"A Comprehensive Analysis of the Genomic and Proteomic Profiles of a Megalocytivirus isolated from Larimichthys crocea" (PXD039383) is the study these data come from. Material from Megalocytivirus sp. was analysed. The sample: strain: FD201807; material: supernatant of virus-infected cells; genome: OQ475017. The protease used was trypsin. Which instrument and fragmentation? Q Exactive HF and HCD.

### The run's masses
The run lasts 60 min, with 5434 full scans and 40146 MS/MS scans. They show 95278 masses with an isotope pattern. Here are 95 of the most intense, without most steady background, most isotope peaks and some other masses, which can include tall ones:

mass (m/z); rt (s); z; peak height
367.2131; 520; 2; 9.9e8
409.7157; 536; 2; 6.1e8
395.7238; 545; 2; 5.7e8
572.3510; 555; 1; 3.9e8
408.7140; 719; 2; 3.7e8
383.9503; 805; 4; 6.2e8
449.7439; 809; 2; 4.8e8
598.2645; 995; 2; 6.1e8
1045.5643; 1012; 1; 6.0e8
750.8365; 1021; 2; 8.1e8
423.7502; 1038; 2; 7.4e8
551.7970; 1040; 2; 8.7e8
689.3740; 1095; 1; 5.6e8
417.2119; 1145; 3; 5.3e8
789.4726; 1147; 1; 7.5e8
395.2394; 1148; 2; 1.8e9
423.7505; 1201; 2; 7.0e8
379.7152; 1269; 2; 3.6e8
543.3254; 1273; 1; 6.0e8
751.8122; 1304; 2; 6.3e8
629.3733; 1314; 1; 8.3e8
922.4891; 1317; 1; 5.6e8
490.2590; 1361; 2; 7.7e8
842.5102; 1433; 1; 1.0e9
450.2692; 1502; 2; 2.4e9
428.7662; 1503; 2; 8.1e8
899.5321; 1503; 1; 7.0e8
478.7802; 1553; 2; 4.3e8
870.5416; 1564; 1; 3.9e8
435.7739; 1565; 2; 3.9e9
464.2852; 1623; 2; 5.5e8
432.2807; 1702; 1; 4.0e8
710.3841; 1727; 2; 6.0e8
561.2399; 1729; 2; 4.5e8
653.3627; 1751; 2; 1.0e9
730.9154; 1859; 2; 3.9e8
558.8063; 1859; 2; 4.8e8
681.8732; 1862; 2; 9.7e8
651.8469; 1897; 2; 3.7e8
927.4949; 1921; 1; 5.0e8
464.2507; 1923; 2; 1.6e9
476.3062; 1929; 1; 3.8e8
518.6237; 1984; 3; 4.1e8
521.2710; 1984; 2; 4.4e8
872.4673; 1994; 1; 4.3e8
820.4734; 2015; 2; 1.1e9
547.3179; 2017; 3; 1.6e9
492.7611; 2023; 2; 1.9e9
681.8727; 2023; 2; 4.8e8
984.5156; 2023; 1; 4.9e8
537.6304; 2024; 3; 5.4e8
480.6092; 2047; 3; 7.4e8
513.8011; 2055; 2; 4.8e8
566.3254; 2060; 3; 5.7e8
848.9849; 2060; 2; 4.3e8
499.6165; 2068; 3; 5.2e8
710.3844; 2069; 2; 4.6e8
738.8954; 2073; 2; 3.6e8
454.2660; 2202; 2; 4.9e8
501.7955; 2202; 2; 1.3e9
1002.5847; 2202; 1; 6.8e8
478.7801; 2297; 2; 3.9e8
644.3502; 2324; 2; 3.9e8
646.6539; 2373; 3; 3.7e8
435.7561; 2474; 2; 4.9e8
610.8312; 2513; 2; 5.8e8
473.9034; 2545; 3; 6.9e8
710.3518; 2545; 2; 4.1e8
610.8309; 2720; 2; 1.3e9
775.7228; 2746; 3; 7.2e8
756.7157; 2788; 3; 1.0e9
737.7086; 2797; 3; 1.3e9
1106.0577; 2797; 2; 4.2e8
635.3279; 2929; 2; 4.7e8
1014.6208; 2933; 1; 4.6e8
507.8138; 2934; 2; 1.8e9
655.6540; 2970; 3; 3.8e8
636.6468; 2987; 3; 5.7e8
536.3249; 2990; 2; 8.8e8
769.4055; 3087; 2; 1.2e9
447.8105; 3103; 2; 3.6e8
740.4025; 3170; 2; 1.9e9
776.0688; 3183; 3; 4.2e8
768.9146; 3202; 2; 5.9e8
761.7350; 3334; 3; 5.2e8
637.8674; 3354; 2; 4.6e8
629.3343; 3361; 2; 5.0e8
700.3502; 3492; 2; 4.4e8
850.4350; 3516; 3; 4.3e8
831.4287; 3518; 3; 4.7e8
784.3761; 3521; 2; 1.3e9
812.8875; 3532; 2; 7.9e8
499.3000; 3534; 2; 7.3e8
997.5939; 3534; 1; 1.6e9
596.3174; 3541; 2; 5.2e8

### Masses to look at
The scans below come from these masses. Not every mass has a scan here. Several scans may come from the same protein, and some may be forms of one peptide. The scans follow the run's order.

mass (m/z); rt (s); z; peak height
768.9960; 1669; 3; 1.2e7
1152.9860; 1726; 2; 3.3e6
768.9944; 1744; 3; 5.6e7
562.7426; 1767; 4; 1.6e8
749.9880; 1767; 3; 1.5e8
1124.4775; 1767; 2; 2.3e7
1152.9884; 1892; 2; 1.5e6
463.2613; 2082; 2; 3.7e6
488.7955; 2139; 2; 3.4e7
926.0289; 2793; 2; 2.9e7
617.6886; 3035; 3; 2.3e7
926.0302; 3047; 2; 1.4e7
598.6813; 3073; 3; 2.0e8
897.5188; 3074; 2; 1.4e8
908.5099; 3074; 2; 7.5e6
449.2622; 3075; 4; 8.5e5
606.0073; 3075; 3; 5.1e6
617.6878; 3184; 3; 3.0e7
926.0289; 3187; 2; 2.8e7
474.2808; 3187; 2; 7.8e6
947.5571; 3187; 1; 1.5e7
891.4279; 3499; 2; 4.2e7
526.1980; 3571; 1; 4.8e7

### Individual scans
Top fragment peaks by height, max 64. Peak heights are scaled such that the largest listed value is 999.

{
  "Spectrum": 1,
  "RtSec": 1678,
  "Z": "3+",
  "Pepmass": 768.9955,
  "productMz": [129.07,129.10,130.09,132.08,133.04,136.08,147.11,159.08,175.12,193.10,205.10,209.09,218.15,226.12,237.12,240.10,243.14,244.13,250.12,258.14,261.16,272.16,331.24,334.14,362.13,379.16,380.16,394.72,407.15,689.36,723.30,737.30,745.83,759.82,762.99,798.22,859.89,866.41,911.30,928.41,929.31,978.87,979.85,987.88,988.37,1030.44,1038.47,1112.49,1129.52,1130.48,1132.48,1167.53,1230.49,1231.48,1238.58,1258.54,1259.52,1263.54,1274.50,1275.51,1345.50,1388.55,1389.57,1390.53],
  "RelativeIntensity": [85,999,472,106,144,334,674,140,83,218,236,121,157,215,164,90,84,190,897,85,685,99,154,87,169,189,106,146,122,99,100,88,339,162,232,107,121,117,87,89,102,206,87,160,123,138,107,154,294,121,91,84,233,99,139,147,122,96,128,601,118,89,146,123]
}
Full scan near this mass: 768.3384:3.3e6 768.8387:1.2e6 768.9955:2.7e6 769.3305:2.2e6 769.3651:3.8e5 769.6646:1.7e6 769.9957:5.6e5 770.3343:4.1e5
Proposed peptides:
- EC[+57.0215]C[+57.0215]H[+57.0215]GDLLEC[+57.0215]ADDRADLAK | 0.15
- EC[+57.0215]C[+57.0215]HGD[+57.0215]LLEC[+57.0215]ADDRADLAK | 0.10
- [+57.0215]-EC[+57.0215]C[+57.0215]HGDLLEC[+57.0215]ADDRADLAK | 0.05
- E[+57.0215]C[+57.0215]C[+57.0215]HGDLLEC[+57.0215]ADDRADLAK | 0.05
Fragment ions, assuming the first: 129.10 y1-H2O; 130.09 y1-NH3; 133.04 imm C(cam); 147.11 y1; 218.15 y2; 331.24 y3; 394.72 y7++; 762.99 precursor-H2O+++; 978.87 b16-H2O++; 987.88 b16++

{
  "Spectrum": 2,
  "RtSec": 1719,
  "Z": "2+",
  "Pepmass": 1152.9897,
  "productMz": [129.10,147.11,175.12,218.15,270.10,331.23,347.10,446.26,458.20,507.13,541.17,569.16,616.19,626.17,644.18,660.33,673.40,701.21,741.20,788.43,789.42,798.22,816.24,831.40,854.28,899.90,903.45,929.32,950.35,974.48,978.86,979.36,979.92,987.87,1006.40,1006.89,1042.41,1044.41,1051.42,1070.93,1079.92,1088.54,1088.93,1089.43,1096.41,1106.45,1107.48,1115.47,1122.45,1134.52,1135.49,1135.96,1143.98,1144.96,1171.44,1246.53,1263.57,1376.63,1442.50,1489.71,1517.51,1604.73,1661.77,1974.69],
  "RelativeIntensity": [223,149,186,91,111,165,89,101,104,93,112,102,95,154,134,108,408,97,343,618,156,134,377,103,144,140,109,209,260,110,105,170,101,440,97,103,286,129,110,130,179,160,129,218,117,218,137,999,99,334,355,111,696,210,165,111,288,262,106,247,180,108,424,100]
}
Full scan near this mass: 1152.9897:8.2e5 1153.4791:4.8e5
Proposed peptides:
- [+57.0215]-EC[+57.0215]C[+57.0215]HGDLLEC[+57.0215]ADDRADLAK | 0.70
- E[+57.0215]C[+57.0215]C[+57.0215]HGDLLEC[+57.0215]ADDRADLAK | 0.20
Fragment ions, assuming the first: 129.10 y1-H2O; 147.11 y1; 218.15 y2; 331.23 y3; 347.10 b2; 446.26 y4; 458.20 int(ADDR); 507.13 b3; 616.19 a4; 626.17 b4-H2O; 644.18 b4; 673.40 y6; 701.21 b5; 788.43 y7; 798.22 b6-H2O; 816.24 b6; 831.40 y15++; 899.90 y16++; 903.45 y8; 929.32 b7; 974.48 y9; 978.86 b16-H2O++; 979.36 b16-NH3++; 979.92 y17++; 987.87 b16++; 1042.41 b8; 1044.41 b17++; 1051.42 y18-NH3++; 1070.93 b18-H2O++; 1079.92 b18++; 1134.52 y10; 1143.98 precursor-H2O++; 1171.44 b9; 1246.53 y11-NH3; 1263.57 y11; 1376.63 y12; 1489.71 y13; 1517.51 b12; 1604.73 y14; 1661.77 y15; 1974.69 b16

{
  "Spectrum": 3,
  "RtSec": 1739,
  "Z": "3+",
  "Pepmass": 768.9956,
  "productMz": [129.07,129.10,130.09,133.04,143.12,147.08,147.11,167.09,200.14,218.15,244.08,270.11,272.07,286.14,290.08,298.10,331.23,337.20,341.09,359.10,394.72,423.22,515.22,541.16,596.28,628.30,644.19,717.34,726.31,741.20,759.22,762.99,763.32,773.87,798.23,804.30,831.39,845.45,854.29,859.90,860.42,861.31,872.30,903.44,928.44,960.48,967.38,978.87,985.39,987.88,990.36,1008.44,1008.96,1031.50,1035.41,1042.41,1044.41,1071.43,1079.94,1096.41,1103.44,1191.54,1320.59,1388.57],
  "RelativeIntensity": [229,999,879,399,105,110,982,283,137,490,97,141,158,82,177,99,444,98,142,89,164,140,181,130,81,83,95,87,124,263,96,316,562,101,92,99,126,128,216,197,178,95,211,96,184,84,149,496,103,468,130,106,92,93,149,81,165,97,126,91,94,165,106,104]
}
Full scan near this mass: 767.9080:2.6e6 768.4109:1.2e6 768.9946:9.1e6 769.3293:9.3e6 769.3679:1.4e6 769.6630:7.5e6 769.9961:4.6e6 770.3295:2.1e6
Proposed peptides:
- EC[+57.0215]C[+57.0215]HGDLLEC[+57.0215]ADD[+57.0215]RADLAK | 0.65
- EC[+57.0215]C[+57.0215]HGDLLEC[+57.0215]ADDRAD[+57.0215]LAK | 0.10
Fragment ions, assuming the first: 129.10 y1-H2O; 130.09 y1-NH3; 133.04 imm C(cam); 147.11 y1; 200.14 y2-H2O; 218.15 y2; 272.07 b2-H2O; 286.14 int(GDL); 290.08 b2; 298.10 int(C[+57.0215]H); 331.23 y3; 337.20 y6++; 423.22 y7++; 515.22 int(ADD[+57.0215]R); 596.28 y10++; 644.19 b5; 717.34 y12++; 741.20 b6-H2O; 759.22 b6; 762.99 precursor-H2O+++; 763.32 precursor-NH3+++; 773.87 y13++; 831.39 y14++; 845.45 y7; 854.29 b7-H2O; 859.90 y15++; 872.30 b7; 928.44 y16++; 960.48 y8; 967.38 b8-H2O; 978.87 b16-H2O++; 985.39 b8; 987.88 b16++; 1008.44 y17++; 1031.50 y9; 1035.41 b17-H2O++; 1044.41 b17++; 1071.43 b18-NH3++; 1079.94 b18++; 1096.41 b9-H2O; 1191.54 y10; 1320.59 y11

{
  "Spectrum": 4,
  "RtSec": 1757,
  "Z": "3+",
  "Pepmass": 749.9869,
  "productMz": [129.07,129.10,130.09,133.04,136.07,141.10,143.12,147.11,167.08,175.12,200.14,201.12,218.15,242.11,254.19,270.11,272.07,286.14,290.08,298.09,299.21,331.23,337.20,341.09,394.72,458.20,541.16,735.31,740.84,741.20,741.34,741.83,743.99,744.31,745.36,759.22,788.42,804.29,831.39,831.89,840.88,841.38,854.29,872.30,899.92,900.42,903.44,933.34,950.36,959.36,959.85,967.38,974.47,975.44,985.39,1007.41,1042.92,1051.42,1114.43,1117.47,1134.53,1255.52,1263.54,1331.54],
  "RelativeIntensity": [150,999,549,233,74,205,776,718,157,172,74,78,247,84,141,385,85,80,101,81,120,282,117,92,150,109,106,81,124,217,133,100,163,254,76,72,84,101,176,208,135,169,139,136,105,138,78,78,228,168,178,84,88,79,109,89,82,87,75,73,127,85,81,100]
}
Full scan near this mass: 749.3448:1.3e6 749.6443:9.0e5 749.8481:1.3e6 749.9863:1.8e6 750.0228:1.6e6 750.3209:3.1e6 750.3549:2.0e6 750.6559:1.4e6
Proposed peptides:
- EC[+57.0215]C[+57.0215]HGDLLEC[+57.0215]ADDRADLAK | 0.99
Fragment ions: 129.10 y1-H2O; 130.09 y1-NH3; 133.04 imm C(cam); 147.11 y1; 200.14 y2-H2O; 201.12 y2-NH3; 218.15 y2; 272.07 b2-H2O; 286.14 int(GDL); 290.08 b2; 298.09 int(C[+57.0215]H); 331.23 y3; 337.20 y6++; 394.72 y7++; 458.20 int(ADDR); 741.20 b6-H2O; 743.99 precursor-H2O+++; 744.31 precursor-NH3+++; 745.36 y13++; 759.22 b6; 788.42 y7; 831.39 y15++; 831.89 y15++ isotope; 854.29 b7-H2O; 872.30 b7; 899.92 y16++; 900.42 y16++ isotope; 903.44 y8; 950.36 b16-H2O++; 959.36 b16++; 967.38 b8-H2O; 974.47 y9; 985.39 b8; 1007.41 b17-NH3++; 1042.92 b18-NH3++; 1051.42 b18++; 1114.43 b9; 1117.47 y10-NH3; 1134.53 y10; 1263.54 y11

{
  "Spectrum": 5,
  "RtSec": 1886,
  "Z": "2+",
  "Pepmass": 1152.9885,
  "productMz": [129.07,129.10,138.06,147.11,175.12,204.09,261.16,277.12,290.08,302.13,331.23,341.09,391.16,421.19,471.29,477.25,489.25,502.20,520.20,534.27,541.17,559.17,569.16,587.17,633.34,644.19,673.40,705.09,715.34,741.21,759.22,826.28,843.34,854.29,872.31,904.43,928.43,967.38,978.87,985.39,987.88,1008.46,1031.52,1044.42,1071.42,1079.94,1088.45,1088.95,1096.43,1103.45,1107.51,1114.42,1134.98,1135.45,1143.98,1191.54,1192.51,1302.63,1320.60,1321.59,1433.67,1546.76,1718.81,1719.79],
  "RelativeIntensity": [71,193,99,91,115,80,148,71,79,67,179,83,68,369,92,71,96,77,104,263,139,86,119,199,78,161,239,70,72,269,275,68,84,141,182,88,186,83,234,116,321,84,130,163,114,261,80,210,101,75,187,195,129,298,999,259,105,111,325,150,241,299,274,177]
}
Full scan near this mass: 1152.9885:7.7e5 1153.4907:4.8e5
Proposed peptides:
- EC[+57.0215]C[+57.0215]HGDLLEC[+57.0215]AD[+57.0215]DRADLAK | 0.40
- EC[+57.0215]C[+57.0215]HGDLLEC[+57.0215]ADD[+57.0215]RADLAK | 0.35
Fragment ions, assuming the first: 129.10 y1-H2O; 147.11 y1; 290.08 b2; 331.23 y3; 559.17 a4; 569.16 b4-H2O; 587.17 b4; 644.19 b5; 673.40 y6; 741.21 b6-H2O; 759.22 b6; 854.29 b7-H2O; 872.31 b7; 928.43 y16++; 967.38 b8-H2O; 978.87 b16-H2O++; 985.39 b8; 987.88 b16++; 1008.46 y17++; 1031.52 y9; 1044.42 b17++; 1071.42 b18-NH3++; 1079.94 b18++; 1088.45 y18++; 1096.43 b9-H2O; 1114.42 b9; 1143.98 precursor-H2O++; 1191.54 y10; 1320.60 y11; 1433.67 y12; 1546.76 y13; 1718.81 y15

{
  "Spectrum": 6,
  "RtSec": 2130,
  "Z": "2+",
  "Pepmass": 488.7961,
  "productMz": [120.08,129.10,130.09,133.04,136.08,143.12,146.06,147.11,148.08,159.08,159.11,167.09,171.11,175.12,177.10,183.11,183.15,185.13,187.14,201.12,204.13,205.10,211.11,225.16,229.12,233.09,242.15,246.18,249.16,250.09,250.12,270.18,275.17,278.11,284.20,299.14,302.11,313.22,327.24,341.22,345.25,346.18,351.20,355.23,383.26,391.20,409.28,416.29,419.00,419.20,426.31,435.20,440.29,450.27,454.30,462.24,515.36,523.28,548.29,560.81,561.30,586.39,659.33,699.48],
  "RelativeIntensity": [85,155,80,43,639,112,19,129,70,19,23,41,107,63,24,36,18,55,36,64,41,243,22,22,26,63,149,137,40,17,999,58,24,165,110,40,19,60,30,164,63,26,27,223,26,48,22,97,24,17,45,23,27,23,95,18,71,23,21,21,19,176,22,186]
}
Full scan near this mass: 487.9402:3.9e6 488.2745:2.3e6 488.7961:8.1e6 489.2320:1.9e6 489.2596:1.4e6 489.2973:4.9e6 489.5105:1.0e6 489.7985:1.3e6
Proposed peptides:
- [+57.0215]-GYLAVAVVK | 0.70
Fragment ions: 129.10 y1-H2O; 130.09 y1-NH3; 136.08 imm Y; 143.12 int(AV-CO); 147.11 y1; 171.11 int(AV); 185.13 int(LA); 242.15 int(AVA); 246.18 y2; 250.12 a2; 270.18 int(VAV); 278.11 b2; 284.20 int(LAV); 327.24 y3-H2O; 341.22 int(AVAV); 345.25 y3; 355.23 int(LAVA); 391.20 b3; 416.29 y4; 462.24 b4; 515.36 y5; 561.30 b5; 586.39 y6; 699.48 y7

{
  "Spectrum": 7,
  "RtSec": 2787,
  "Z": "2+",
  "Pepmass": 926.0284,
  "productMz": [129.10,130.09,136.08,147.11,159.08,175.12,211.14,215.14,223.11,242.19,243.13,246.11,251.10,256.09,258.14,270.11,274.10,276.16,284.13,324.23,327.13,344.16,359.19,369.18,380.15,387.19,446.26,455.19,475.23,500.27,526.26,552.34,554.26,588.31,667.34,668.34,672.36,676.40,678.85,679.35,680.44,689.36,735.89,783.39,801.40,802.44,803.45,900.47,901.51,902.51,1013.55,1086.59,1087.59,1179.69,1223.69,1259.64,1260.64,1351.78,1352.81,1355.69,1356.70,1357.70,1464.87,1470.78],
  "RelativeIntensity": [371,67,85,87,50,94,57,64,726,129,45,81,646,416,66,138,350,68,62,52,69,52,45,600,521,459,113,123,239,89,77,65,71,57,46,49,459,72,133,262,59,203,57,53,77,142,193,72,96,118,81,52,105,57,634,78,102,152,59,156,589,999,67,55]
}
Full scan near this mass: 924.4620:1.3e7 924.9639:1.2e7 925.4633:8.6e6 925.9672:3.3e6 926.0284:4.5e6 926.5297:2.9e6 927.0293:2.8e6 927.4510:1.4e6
Proposed peptides:
- [+57.0215]-DTIIKPLLVEPEGLEK | 0.45
- D[+57.0215]TIIKPLLVEPEGLEK | 0.30
Fragment ions, assuming the first: 129.10 y1-H2O; 130.09 y1-NH3; 147.11 y1; 246.11 a2; 256.09 b2-H2O; 258.14 y2-H2O; 274.10 b2; 276.16 y2; 284.13 int(PEG); 324.23 int(PLL); 359.19 a3; 369.18 b3-H2O; 387.19 b3; 446.26 y4; 500.27 b4; 552.34 int(PLLVE); 672.36 y6; 676.40 y12++; 783.39 y7-H2O; 801.40 y7; 900.47 y8; 1013.55 y9; 1179.69 b10; 1223.69 y11; 1351.78 y12; 1464.87 y13

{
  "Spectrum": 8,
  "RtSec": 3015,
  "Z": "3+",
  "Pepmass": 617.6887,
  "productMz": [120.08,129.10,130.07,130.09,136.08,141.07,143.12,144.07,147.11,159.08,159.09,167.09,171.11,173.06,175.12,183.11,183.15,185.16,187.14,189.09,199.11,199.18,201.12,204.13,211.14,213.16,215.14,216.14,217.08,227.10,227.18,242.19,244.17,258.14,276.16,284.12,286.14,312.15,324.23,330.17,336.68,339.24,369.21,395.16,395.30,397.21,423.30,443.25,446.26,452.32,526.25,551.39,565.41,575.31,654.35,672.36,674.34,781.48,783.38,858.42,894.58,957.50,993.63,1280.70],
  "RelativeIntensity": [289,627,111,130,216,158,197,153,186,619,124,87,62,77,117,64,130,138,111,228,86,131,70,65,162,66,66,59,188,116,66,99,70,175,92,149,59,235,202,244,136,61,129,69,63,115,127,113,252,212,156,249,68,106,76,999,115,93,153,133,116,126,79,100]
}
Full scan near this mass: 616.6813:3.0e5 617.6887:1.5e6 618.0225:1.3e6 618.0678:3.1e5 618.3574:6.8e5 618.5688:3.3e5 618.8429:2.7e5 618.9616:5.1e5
Proposed peptides:
- DTIIKPLLVE[+57.0215]PEGLEK | 0.90
Fragment ions: 129.10 y1-H2O; 130.09 y1-NH3; 147.11 y1; 189.09 a2; 217.08 b2; 258.14 y2-H2O; 276.16 y2; 284.12 int(PEG); 312.15 b3-H2O; 324.23 int(PLL); 330.17 b3; 336.68 y6++; 339.24 int(IKP); 397.21 int(PEGL); 423.30 int(PLLV); 443.25 b4; 446.26 y4; 452.32 int(IIKP); 526.25 int(PEGLE); 575.31 y5; 654.35 y6-H2O; 672.36 y6; 781.48 b7; 858.42 y7; 894.58 b8; 957.50 y8; 993.63 b9; 1280.70 y11

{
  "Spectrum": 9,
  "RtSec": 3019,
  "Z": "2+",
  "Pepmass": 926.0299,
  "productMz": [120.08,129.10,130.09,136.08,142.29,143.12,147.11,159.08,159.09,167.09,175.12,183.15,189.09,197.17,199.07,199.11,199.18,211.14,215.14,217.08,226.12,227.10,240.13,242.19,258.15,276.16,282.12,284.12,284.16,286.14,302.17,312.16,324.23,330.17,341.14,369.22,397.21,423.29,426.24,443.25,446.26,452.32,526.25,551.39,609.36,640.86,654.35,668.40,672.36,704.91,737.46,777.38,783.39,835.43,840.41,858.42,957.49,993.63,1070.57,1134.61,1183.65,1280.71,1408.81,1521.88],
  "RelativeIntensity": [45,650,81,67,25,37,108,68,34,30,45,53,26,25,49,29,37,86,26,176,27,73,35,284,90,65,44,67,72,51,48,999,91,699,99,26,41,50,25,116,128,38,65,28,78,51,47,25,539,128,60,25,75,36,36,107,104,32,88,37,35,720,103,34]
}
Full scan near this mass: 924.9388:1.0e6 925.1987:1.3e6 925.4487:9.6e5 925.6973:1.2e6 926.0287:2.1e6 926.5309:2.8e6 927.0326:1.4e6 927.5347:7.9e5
The same neutral mass as scan 8, in a different charge state and at about the same time. Recurring here: that scan's b9, y1, y2, y4, y6, y7, y8 and y11.
Proposed peptides:
- DTIIKPLLVE[+57.0215]PEGLEK | 0.90
Fragment ions: 129.10 y1-H2O; 130.09 y1-NH3; 147.11 y1; 183.15 int(PL-CO); 189.09 a2; 199.07 b2-H2O; 199.11 int(PE-CO); 211.14 int(PL); 215.14 int(TI); 217.08 b2; 227.10 int(PE); 242.19 int(IK); 258.15 y2-H2O; 276.16 y2; 284.12 int(E[+57.0215]P); 286.14 int(VE[+57.0215]); 302.17 a3; 312.16 b3-H2O; 324.23 int(PLL); 330.17 b3; 397.21 int(PEGL); 423.29 int(PLLV); 443.25 b4; 446.26 y4; 452.32 int(IIKP); 526.25 int(PEGLE); 609.36 int(PLLVE[+57.0215]); 640.86 y11++; 654.35 y6-H2O; 668.40 b6; 672.36 y6; 704.91 y12++; 840.41 y7-H2O; 858.42 y7; 957.49 y8; 993.63 b9; 1070.57 y9; 1183.65 y10; 1280.71 y11; 1408.81 y12; 1521.88 y13

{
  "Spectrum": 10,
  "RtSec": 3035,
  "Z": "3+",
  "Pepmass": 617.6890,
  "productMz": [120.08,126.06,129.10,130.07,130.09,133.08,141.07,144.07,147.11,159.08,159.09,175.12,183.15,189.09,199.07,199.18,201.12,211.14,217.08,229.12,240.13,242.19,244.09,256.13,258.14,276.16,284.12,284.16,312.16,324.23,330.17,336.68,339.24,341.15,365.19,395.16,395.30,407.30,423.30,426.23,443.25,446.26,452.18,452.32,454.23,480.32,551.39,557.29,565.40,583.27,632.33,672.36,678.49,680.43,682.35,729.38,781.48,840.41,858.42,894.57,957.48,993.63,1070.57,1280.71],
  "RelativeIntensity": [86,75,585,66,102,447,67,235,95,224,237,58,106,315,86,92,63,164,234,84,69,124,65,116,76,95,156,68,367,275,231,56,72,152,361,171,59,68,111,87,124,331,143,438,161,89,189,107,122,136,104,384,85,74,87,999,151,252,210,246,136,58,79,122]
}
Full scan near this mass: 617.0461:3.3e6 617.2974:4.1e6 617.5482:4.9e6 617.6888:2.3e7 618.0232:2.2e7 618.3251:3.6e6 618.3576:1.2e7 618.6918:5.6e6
Same neutral mass as scan 9, at another charge and at about the same time. A modification may sit on another residue here, which would move the fragments between the two sites. The peaks in common include scan 9's b9, y1, y2, y4, y7, y8, y9 and y11.
Proposed peptides:
- DTIIKPLLVEPE[+57.0215]GLEK | 0.60
- DTIIKPLLVE[+57.0215]PEGLEK | 0.15
Fragment ions, assuming the first: 129.10 y1-H2O; 130.09 y1-NH3; 147.11 y1; 183.15 int(PL-CO); 189.09 a2; 199.07 b2-H2O; 201.12 int(VE-CO); 211.14 int(PL); 217.08 b2; 229.12 int(VE); 242.19 int(IK); 244.09 int(E[+57.0215]G); 256.13 int(PE[+57.0215]-CO); 258.14 y2-H2O; 276.16 y2; 284.12 int(PE[+57.0215]); 312.16 b3-H2O; 324.23 int(PLL); 330.17 b3; 339.24 int(IKP); 341.15 int(PE[+57.0215]G); 365.19 y6++; 423.30 int(PLLV); 443.25 b4; 446.26 y4; 452.32 int(IIKP); 454.23 int(PE[+57.0215]GL); 583.27 int(PE[+57.0215]GLE); 632.33 y5; 729.38 y6; 781.48 b7; 840.41 y7-H2O; 858.42 y7; 894.57 b8; 957.48 y8; 993.63 b9; 1070.57 y9; 1280.71 y11

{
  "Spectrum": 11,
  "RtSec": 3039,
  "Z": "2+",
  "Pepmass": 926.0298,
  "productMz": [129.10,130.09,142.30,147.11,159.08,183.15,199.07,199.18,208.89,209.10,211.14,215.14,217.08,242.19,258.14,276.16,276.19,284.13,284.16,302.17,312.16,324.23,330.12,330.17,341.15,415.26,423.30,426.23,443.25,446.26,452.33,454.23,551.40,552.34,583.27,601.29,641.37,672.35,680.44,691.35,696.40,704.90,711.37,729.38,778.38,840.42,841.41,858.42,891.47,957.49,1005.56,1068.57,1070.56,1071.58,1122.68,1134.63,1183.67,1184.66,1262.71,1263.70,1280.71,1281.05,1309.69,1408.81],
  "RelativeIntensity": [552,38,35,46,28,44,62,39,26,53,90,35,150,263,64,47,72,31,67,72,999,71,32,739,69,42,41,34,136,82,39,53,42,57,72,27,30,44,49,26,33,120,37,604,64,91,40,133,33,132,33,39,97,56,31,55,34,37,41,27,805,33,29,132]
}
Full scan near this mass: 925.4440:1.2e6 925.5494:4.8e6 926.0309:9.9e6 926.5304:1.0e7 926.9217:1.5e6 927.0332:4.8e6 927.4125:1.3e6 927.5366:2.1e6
The same precursor as scan 9 and at about the same time. A modification may sit on another residue here, which would move the fragments between the two sites. The peaks in common include scan 9's y4, y7, y8, y9, y10, y11, y12 and y12++.
Proposed peptides:
- DTIIKPLLVEPE[+57.0215]GLEK | 0.75
Fragment ions: 129.10 y1-H2O; 130.09 y1-NH3; 147.11 y1; 183.15 int(PL-CO); 199.07 b2-H2O; 211.14 int(PL); 215.14 int(TI); 217.08 b2; 242.19 int(IK); 258.14 y2-H2O; 276.16 y2; 302.17 a3; 312.16 b3-H2O; 324.23 int(PLL); 330.17 b3; 341.15 int(PE[+57.0215]G); 415.26 a4; 423.30 int(PLLV); 443.25 b4; 446.26 y4; 454.23 int(PE[+57.0215]GL); 552.34 int(PLLVE); 583.27 int(PE[+57.0215]GLE); 696.40 y12-NH3++; 704.90 y12++; 711.37 y6-H2O; 729.38 y6; 840.42 y7-H2O; 858.42 y7; 957.49 y8; 1070.56 y9; 1122.68 b10; 1183.67 y10; 1184.66 y10 isotope; 1262.71 y11-H2O; 1263.70 y11-NH3; 1280.71 y11; 1408.81 y12

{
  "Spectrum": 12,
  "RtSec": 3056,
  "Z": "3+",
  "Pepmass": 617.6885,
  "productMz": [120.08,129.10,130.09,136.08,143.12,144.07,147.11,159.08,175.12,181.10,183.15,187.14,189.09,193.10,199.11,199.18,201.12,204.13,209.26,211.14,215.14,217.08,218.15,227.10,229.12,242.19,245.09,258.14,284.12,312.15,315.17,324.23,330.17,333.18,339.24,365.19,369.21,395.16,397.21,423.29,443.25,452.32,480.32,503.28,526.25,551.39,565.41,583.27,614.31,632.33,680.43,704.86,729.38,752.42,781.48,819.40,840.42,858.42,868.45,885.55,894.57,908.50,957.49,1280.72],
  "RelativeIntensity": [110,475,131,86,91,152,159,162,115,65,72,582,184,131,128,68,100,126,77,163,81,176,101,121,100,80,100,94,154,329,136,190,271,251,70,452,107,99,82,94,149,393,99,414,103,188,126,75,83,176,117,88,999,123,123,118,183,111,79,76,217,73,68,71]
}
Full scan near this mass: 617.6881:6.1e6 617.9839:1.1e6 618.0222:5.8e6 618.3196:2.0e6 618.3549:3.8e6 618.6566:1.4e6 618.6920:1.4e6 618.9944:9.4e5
The same precursor as scan 8. A modification may sit on another residue here, which would move the fragments between the two sites. The peaks in common include scan 8's b3, b4, b7, b8, y1, y7, y8 and y11.
Proposed peptides:
- DTIIKPLLVEPEGLE[+57.0215]K | 0.75
Fragment ions: 129.10 y1-H2O; 130.09 y1-NH3; 147.11 y1; 183.15 int(PL-CO); 187.14 int(TI-CO); 189.09 a2; 199.11 int(EP-CO); 201.12 int(VE-CO); 211.14 int(PL); 215.14 int(TI); 217.08 b2; 227.10 int(EP); 229.12 int(VE); 242.19 int(IK); 284.12 int(PEG); 312.15 b3-H2O; 315.17 y2-H2O; 324.23 int(PLL); 330.17 b3; 333.18 y2; 339.24 int(IKP); 365.19 y6++; 397.21 int(PEGL); 423.29 int(PLLV); 443.25 b4; 452.32 int(IIKP); 503.28 y4; 583.27 int(PEGLE[+57.0215]); 614.31 y5-H2O; 632.33 y5; 729.38 y6; 781.48 b7; 840.42 y7-H2O; 858.42 y7; 894.57 b8; 957.49 y8; 1280.72 y11

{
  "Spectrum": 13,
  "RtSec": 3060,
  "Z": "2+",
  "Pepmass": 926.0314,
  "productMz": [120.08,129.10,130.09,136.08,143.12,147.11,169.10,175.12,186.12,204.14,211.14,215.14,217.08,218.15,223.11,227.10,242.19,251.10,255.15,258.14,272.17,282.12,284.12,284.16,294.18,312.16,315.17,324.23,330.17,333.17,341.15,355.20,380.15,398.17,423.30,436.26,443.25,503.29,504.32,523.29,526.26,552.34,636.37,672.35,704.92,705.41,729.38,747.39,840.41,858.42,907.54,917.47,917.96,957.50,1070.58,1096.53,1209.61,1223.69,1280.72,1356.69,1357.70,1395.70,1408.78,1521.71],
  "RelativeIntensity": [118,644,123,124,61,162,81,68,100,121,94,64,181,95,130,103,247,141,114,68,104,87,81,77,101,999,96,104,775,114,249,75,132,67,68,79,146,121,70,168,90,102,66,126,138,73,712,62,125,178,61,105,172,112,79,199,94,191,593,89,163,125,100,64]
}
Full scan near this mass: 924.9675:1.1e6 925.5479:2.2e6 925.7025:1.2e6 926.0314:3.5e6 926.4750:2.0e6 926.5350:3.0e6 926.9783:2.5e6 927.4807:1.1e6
The same precursor as scan 9. A modification may sit on another residue here, which would move the fragments between the two sites. Recurring here: scan 9's b2, b3, b4, y1, y7, y8, y9 and y11.
Proposed peptides:
- DTIIKPLLVEPEGLE[+57.0215]K | 0.75
Fragment ions: 129.10 y1-H2O; 130.09 y1-NH3; 147.11 y1; 211.14 int(PL); 215.14 int(TI); 217.08 b2; 227.10 int(EP); 242.19 int(IK); 284.12 int(PEG); 312.16 b3-H2O; 315.17 y2-H2O; 324.23 int(PLL); 330.17 b3; 333.17 y2; 423.30 int(PLLV); 443.25 b4; 503.29 y4; 552.34 int(PLLVE); 729.38 y6; 840.41 y7-H2O; 858.42 y7; 957.50 y8; 1070.58 y9; 1280.72 y11

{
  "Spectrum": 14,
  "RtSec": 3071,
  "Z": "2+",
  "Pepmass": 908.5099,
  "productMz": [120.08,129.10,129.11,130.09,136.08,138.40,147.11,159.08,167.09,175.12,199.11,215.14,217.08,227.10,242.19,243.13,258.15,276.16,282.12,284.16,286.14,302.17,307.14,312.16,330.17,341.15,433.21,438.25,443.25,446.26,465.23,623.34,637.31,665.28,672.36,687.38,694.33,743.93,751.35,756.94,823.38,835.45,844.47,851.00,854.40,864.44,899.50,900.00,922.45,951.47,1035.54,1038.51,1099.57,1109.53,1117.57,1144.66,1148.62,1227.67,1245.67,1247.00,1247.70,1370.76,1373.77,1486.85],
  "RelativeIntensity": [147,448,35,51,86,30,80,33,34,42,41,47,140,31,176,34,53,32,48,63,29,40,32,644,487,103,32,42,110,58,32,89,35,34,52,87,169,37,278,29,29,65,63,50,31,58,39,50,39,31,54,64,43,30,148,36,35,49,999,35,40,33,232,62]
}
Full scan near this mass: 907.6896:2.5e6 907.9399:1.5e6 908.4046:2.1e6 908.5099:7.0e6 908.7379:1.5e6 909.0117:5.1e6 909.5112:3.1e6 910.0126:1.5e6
Relative to scan 8, this peptide measures about 35.04 Da lighter. Shared peaks include scan 8's b2, b3, b4, y1, y2, y4 and y6. Moved by the same mass: that scan's y7 to 823.38, y8 to 922.45, y11 to 1245.67.
Proposed peptides:
- DTIIKPLLVEPEGLEK with a sodium ion in place of a proton (+21.982 Da); the site is not settled | 0.90
Fragment ions: 129.10 y1-H2O; 130.09 y1-NH3; 147.11 y1; 199.11 int(PE-CO); 215.14 int(TI); 217.08 b2; 227.10 int(PE); 242.19 int(IK); 243.13 int(LE); 258.15 y2-H2O; 276.16 y2; 302.17 a3; 312.16 b3-H2O; 330.17 b3; 443.25 b4; 446.26 y4; 623.34 y11++; 672.36 y6; 687.38 y12++; 743.93 y13++; 823.38 y7; 835.45 b15++; 851.00 y15++; 899.50 precursor-H2O++; 900.00 precursor-NH3++; 922.45 y8; 1035.54 y9; 1144.66 b10; 1148.62 y10; 1227.67 y11-H2O; 1245.67 y11; 1370.76 b12; 1373.77 y12; 1486.85 y13

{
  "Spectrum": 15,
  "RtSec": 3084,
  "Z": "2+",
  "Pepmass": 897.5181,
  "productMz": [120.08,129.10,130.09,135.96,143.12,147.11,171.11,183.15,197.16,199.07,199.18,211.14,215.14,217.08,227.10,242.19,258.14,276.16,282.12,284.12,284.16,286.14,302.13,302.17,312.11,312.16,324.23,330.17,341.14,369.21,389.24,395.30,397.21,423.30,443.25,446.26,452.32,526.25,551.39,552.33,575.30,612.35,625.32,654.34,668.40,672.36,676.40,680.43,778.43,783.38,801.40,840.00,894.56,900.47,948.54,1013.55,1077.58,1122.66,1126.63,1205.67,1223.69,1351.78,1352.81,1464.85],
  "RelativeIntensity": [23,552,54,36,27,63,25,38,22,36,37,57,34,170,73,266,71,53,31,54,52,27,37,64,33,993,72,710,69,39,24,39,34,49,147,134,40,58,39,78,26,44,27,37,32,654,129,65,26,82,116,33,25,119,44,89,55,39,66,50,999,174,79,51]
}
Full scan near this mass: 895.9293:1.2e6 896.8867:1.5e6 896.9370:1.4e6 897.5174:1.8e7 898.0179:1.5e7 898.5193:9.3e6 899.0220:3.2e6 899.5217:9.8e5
Against scan 8, the neutral mass is about 57.02 Da lighter. Shared peaks include that scan's b3, b4, b8, y1, y2, y4, y5 and y6. Moved by the same mass: scan 8's y7 to 801.40, y8 to 900.47, y11 to 1223.69.
Proposed peptides:
- DTIIKPLLVEPEGLEK | 0.99
Fragment ions: 129.10 y1-H2O; 130.09 y1-NH3; 143.12 int(GL-CO); 147.11 y1; 171.11 int(GL); 183.15 int(PL-CO); 199.07 b2-H2O; 211.14 int(PL); 215.14 int(TI); 217.08 b2; 227.10 int(EP); 242.19 int(IK); 258.14 y2-H2O; 276.16 y2; 284.12 int(PEG); 302.17 a3; 312.16 b3-H2O; 324.23 int(PLL); 330.17 b3; 389.24 y3; 397.21 int(PEGL); 423.30 int(PLLV); 443.25 b4; 446.26 y4; 452.32 int(IIKP); 526.25 int(PEGLE); 575.30 y5; 612.35 y11++; 654.34 y6-H2O; 668.40 b6; 672.36 y6; 676.40 y12++; 783.38 y7-H2O; 801.40 y7; 840.00 y15++; 894.56 b8; 900.47 y8; 1013.55 y9; 1122.66 b10; 1126.63 y10; 1205.67 y11-H2O; 1223.69 y11; 1351.78 y12; 1464.85 y13

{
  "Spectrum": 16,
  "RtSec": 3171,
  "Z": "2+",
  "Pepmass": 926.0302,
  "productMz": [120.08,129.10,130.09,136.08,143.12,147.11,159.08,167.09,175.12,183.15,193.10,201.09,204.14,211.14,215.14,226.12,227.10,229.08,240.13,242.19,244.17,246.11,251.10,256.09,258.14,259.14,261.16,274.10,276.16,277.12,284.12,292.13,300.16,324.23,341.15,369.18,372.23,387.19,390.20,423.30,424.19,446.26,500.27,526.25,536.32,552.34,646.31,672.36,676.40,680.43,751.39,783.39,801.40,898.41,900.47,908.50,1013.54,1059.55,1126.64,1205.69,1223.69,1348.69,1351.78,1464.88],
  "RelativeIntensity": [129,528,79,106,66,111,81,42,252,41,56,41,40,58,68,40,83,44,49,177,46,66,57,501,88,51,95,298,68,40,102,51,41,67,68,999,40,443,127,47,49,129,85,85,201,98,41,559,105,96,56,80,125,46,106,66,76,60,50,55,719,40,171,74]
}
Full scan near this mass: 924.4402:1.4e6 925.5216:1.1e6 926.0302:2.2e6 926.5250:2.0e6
Same precursor as scan 9, but 3 min later. A modification may sit on another residue here, which would move the fragments between the two sites. Recurring here: scan 9's y1, y2, y4 and y6.
Proposed peptides:
- [+57.0215]-DTIIKPLLVEPEGLEK | 0.55
- D[+57.0215]TIIKPLLVEPEGLEK | 0.20
Fragment ions, assuming the first: 129.10 y1-H2O; 130.09 y1-NH3; 147.11 y1; 183.15 int(PL-CO); 211.14 int(PL); 215.14 int(TI); 227.10 int(EP); 242.19 int(IK); 246.11 a2; 256.09 b2-H2O; 258.14 y2-H2O; 274.10 b2; 276.16 y2; 284.12 int(PEG); 300.16 int(EGL); 324.23 int(PLL); 369.18 b3-H2O; 387.19 b3; 423.30 int(PLLV); 446.26 y4; 500.27 b4; 526.25 int(PEGLE); 552.34 int(PLLVE); 672.36 y6; 676.40 y12++; 783.39 y7-H2O; 801.40 y7; 900.47 y8; 1126.64 y10; 1205.69 y11-H2O; 1223.69 y11; 1351.78 y12; 1464.88 y13

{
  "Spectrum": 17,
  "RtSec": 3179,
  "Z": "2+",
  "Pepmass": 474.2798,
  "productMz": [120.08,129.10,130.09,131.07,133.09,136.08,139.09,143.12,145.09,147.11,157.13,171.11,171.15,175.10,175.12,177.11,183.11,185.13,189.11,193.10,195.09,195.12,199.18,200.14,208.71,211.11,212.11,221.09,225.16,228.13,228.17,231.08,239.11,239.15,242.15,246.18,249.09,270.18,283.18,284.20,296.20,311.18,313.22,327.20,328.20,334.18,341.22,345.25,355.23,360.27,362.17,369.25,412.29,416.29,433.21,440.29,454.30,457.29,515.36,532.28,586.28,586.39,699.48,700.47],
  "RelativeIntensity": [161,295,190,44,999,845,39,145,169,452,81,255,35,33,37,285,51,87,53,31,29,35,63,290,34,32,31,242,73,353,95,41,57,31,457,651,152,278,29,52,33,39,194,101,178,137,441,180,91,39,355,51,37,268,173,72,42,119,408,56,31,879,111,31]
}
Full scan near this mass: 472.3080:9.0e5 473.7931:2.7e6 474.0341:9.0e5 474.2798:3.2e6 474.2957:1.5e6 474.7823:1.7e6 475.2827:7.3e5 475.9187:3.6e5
Proposed peptides:
- [+27.9949]-GYLAVAVVK | 0.90
Fragment ions: 129.10 y1-H2O; 130.09 y1-NH3; 136.08 imm Y; 143.12 int(AV-CO); 147.11 y1; 157.13 int(LA-CO); 171.11 int(AV); 185.13 int(LA); 221.09 a2; 228.17 y2-H2O; 231.08 b2-H2O; 242.15 int(AVA); 246.18 y2; 249.09 b2; 270.18 int(VAV); 284.20 int(LAV); 334.18 a3; 341.22 int(AVAV); 345.25 y3; 355.23 int(LAVA); 362.17 b3; 369.25 int(VAVV); 416.29 y4; 433.21 b4; 515.36 y5; 532.28 b5; 586.39 y6; 699.48 y7

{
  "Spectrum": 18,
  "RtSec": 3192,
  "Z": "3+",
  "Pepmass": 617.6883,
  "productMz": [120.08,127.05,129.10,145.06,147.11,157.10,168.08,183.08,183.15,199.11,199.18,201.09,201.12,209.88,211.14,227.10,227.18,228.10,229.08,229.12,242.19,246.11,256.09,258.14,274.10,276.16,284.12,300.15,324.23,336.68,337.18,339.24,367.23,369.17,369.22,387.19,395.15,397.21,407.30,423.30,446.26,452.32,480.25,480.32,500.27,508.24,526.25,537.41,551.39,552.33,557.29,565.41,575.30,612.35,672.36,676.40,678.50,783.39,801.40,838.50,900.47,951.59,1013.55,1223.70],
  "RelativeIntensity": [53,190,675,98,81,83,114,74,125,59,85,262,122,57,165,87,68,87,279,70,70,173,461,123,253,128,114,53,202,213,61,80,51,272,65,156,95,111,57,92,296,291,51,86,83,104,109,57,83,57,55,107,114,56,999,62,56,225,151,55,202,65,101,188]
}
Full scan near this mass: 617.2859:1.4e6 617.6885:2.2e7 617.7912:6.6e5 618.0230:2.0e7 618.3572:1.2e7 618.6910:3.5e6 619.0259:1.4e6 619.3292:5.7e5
Same precursor as scan 8, but 3 min later. A modification may sit on another residue here, which would move the fragments between the two sites. Shared peaks include scan 8's y1, y2, y4, y5, y6 and y6++.
Proposed peptides:
- [+57.0215]-DTIIKPLLVEPEGLEK | 0.60
- D[+57.0215]TIIKPLLVEPEGLEK | 0.15
Fragment ions, assuming the first: 129.10 y1-H2O; 145.06 a1; 147.11 y1; 183.15 int(PL-CO); 199.11 int(EP-CO); 199.18 int(II-CO); 201.12 int(VE-CO); 211.14 int(PL); 227.10 int(EP); 227.18 int(II); 229.12 int(VE); 242.19 int(IK); 246.11 a2; 256.09 b2-H2O; 258.14 y2-H2O; 274.10 b2; 276.16 y2; 284.12 int(PEG); 300.15 int(EGL); 324.23 int(PLL); 336.68 y6++; 339.24 int(IKP); 369.17 b3-H2O; 387.19 b3; 397.21 int(PEGL); 423.30 int(PLLV); 446.26 y4; 452.32 int(IIKP); 500.27 b4; 526.25 int(PEGLE); 557.29 y5-H2O; 575.30 y5; 612.35 y11++; 672.36 y6; 676.40 y12++; 783.39 y7-H2O; 801.40 y7; 838.50 b7; 900.47 y8; 951.59 b8; 1013.55 y9; 1223.70 y11

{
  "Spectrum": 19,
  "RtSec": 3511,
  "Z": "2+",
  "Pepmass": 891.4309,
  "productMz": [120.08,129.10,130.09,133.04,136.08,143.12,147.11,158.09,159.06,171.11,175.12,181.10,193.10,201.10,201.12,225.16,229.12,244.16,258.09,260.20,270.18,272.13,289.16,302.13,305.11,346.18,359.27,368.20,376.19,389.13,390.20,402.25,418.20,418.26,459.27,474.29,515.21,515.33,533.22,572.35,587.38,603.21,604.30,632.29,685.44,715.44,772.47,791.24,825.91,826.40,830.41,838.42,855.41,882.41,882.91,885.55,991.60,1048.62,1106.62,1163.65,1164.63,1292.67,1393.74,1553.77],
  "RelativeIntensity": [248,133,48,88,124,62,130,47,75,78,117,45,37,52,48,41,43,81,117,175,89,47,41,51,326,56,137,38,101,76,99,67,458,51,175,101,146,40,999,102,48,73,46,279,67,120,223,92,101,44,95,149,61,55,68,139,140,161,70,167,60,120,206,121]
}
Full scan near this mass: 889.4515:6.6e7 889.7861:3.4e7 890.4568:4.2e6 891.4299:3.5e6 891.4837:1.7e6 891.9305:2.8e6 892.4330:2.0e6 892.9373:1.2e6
Proposed peptides: no reliable match

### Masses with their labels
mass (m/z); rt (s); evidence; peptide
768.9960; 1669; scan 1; EC[+57.0215]C[+57.0215]H[+57.0215]GDLLEC[+57.0215]ADDRADLAK (only a guess)
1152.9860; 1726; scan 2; [+57.0215]-EC[+57.0215]C[+57.0215]HGDLLEC[+57.0215]ADDRADLAK (site uncertain)
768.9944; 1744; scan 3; EC[+57.0215]C[+57.0215]HGDLLEC[+57.0215]ADD[+57.0215]RADLAK (uncertain)
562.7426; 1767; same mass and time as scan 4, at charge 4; EC[+57.0215]C[+57.0215]HGDLLEC[+57.0215]ADDRADLAK
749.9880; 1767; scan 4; EC[+57.0215]C[+57.0215]HGDLLEC[+57.0215]ADDRADLAK
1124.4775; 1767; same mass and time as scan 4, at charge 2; EC[+57.0215]C[+57.0215]HGDLLEC[+57.0215]ADDRADLAK
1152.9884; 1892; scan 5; EC[+57.0215]C[+57.0215]HGDLLEC[+57.0215]AD[+57.0215]DRADLAK (only a guess)
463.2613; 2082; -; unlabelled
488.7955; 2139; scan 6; [+57.0215]-GYLAVAVVK (uncertain)
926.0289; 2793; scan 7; [+57.0215]-DTIIKPLLVEPEGLEK (only a guess)
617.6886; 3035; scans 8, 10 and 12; DTIIKPLLVE[+57.0215]PEGLEK
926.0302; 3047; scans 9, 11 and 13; DTIIKPLLVE[+57.0215]PEGLEK
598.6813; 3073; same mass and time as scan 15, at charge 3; DTIIKPLLVEPEGLEK
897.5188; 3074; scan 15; DTIIKPLLVEPEGLEK
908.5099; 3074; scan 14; DTIIKPLLVEPEGLEK with a sodium ion in place of a proton (+21.982 Da); the site is not settled
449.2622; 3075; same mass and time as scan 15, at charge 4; DTIIKPLLVEPEGLEK
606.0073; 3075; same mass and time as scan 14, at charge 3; DTIIKPLLVEPEGLEK with a sodium ion in place of a proton (+21.982 Da) (unlocalised)
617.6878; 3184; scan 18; [+57.0215]-DTIIKPLLVEPEGLEK (uncertain)
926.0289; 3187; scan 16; [+57.0215]-DTIIKPLLVEPEGLEK (uncertain)
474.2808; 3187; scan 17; [+27.9949]-GYLAVAVVK
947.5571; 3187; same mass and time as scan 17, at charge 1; [+27.9949]-GYLAVAVVK
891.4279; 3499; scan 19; unlabelled
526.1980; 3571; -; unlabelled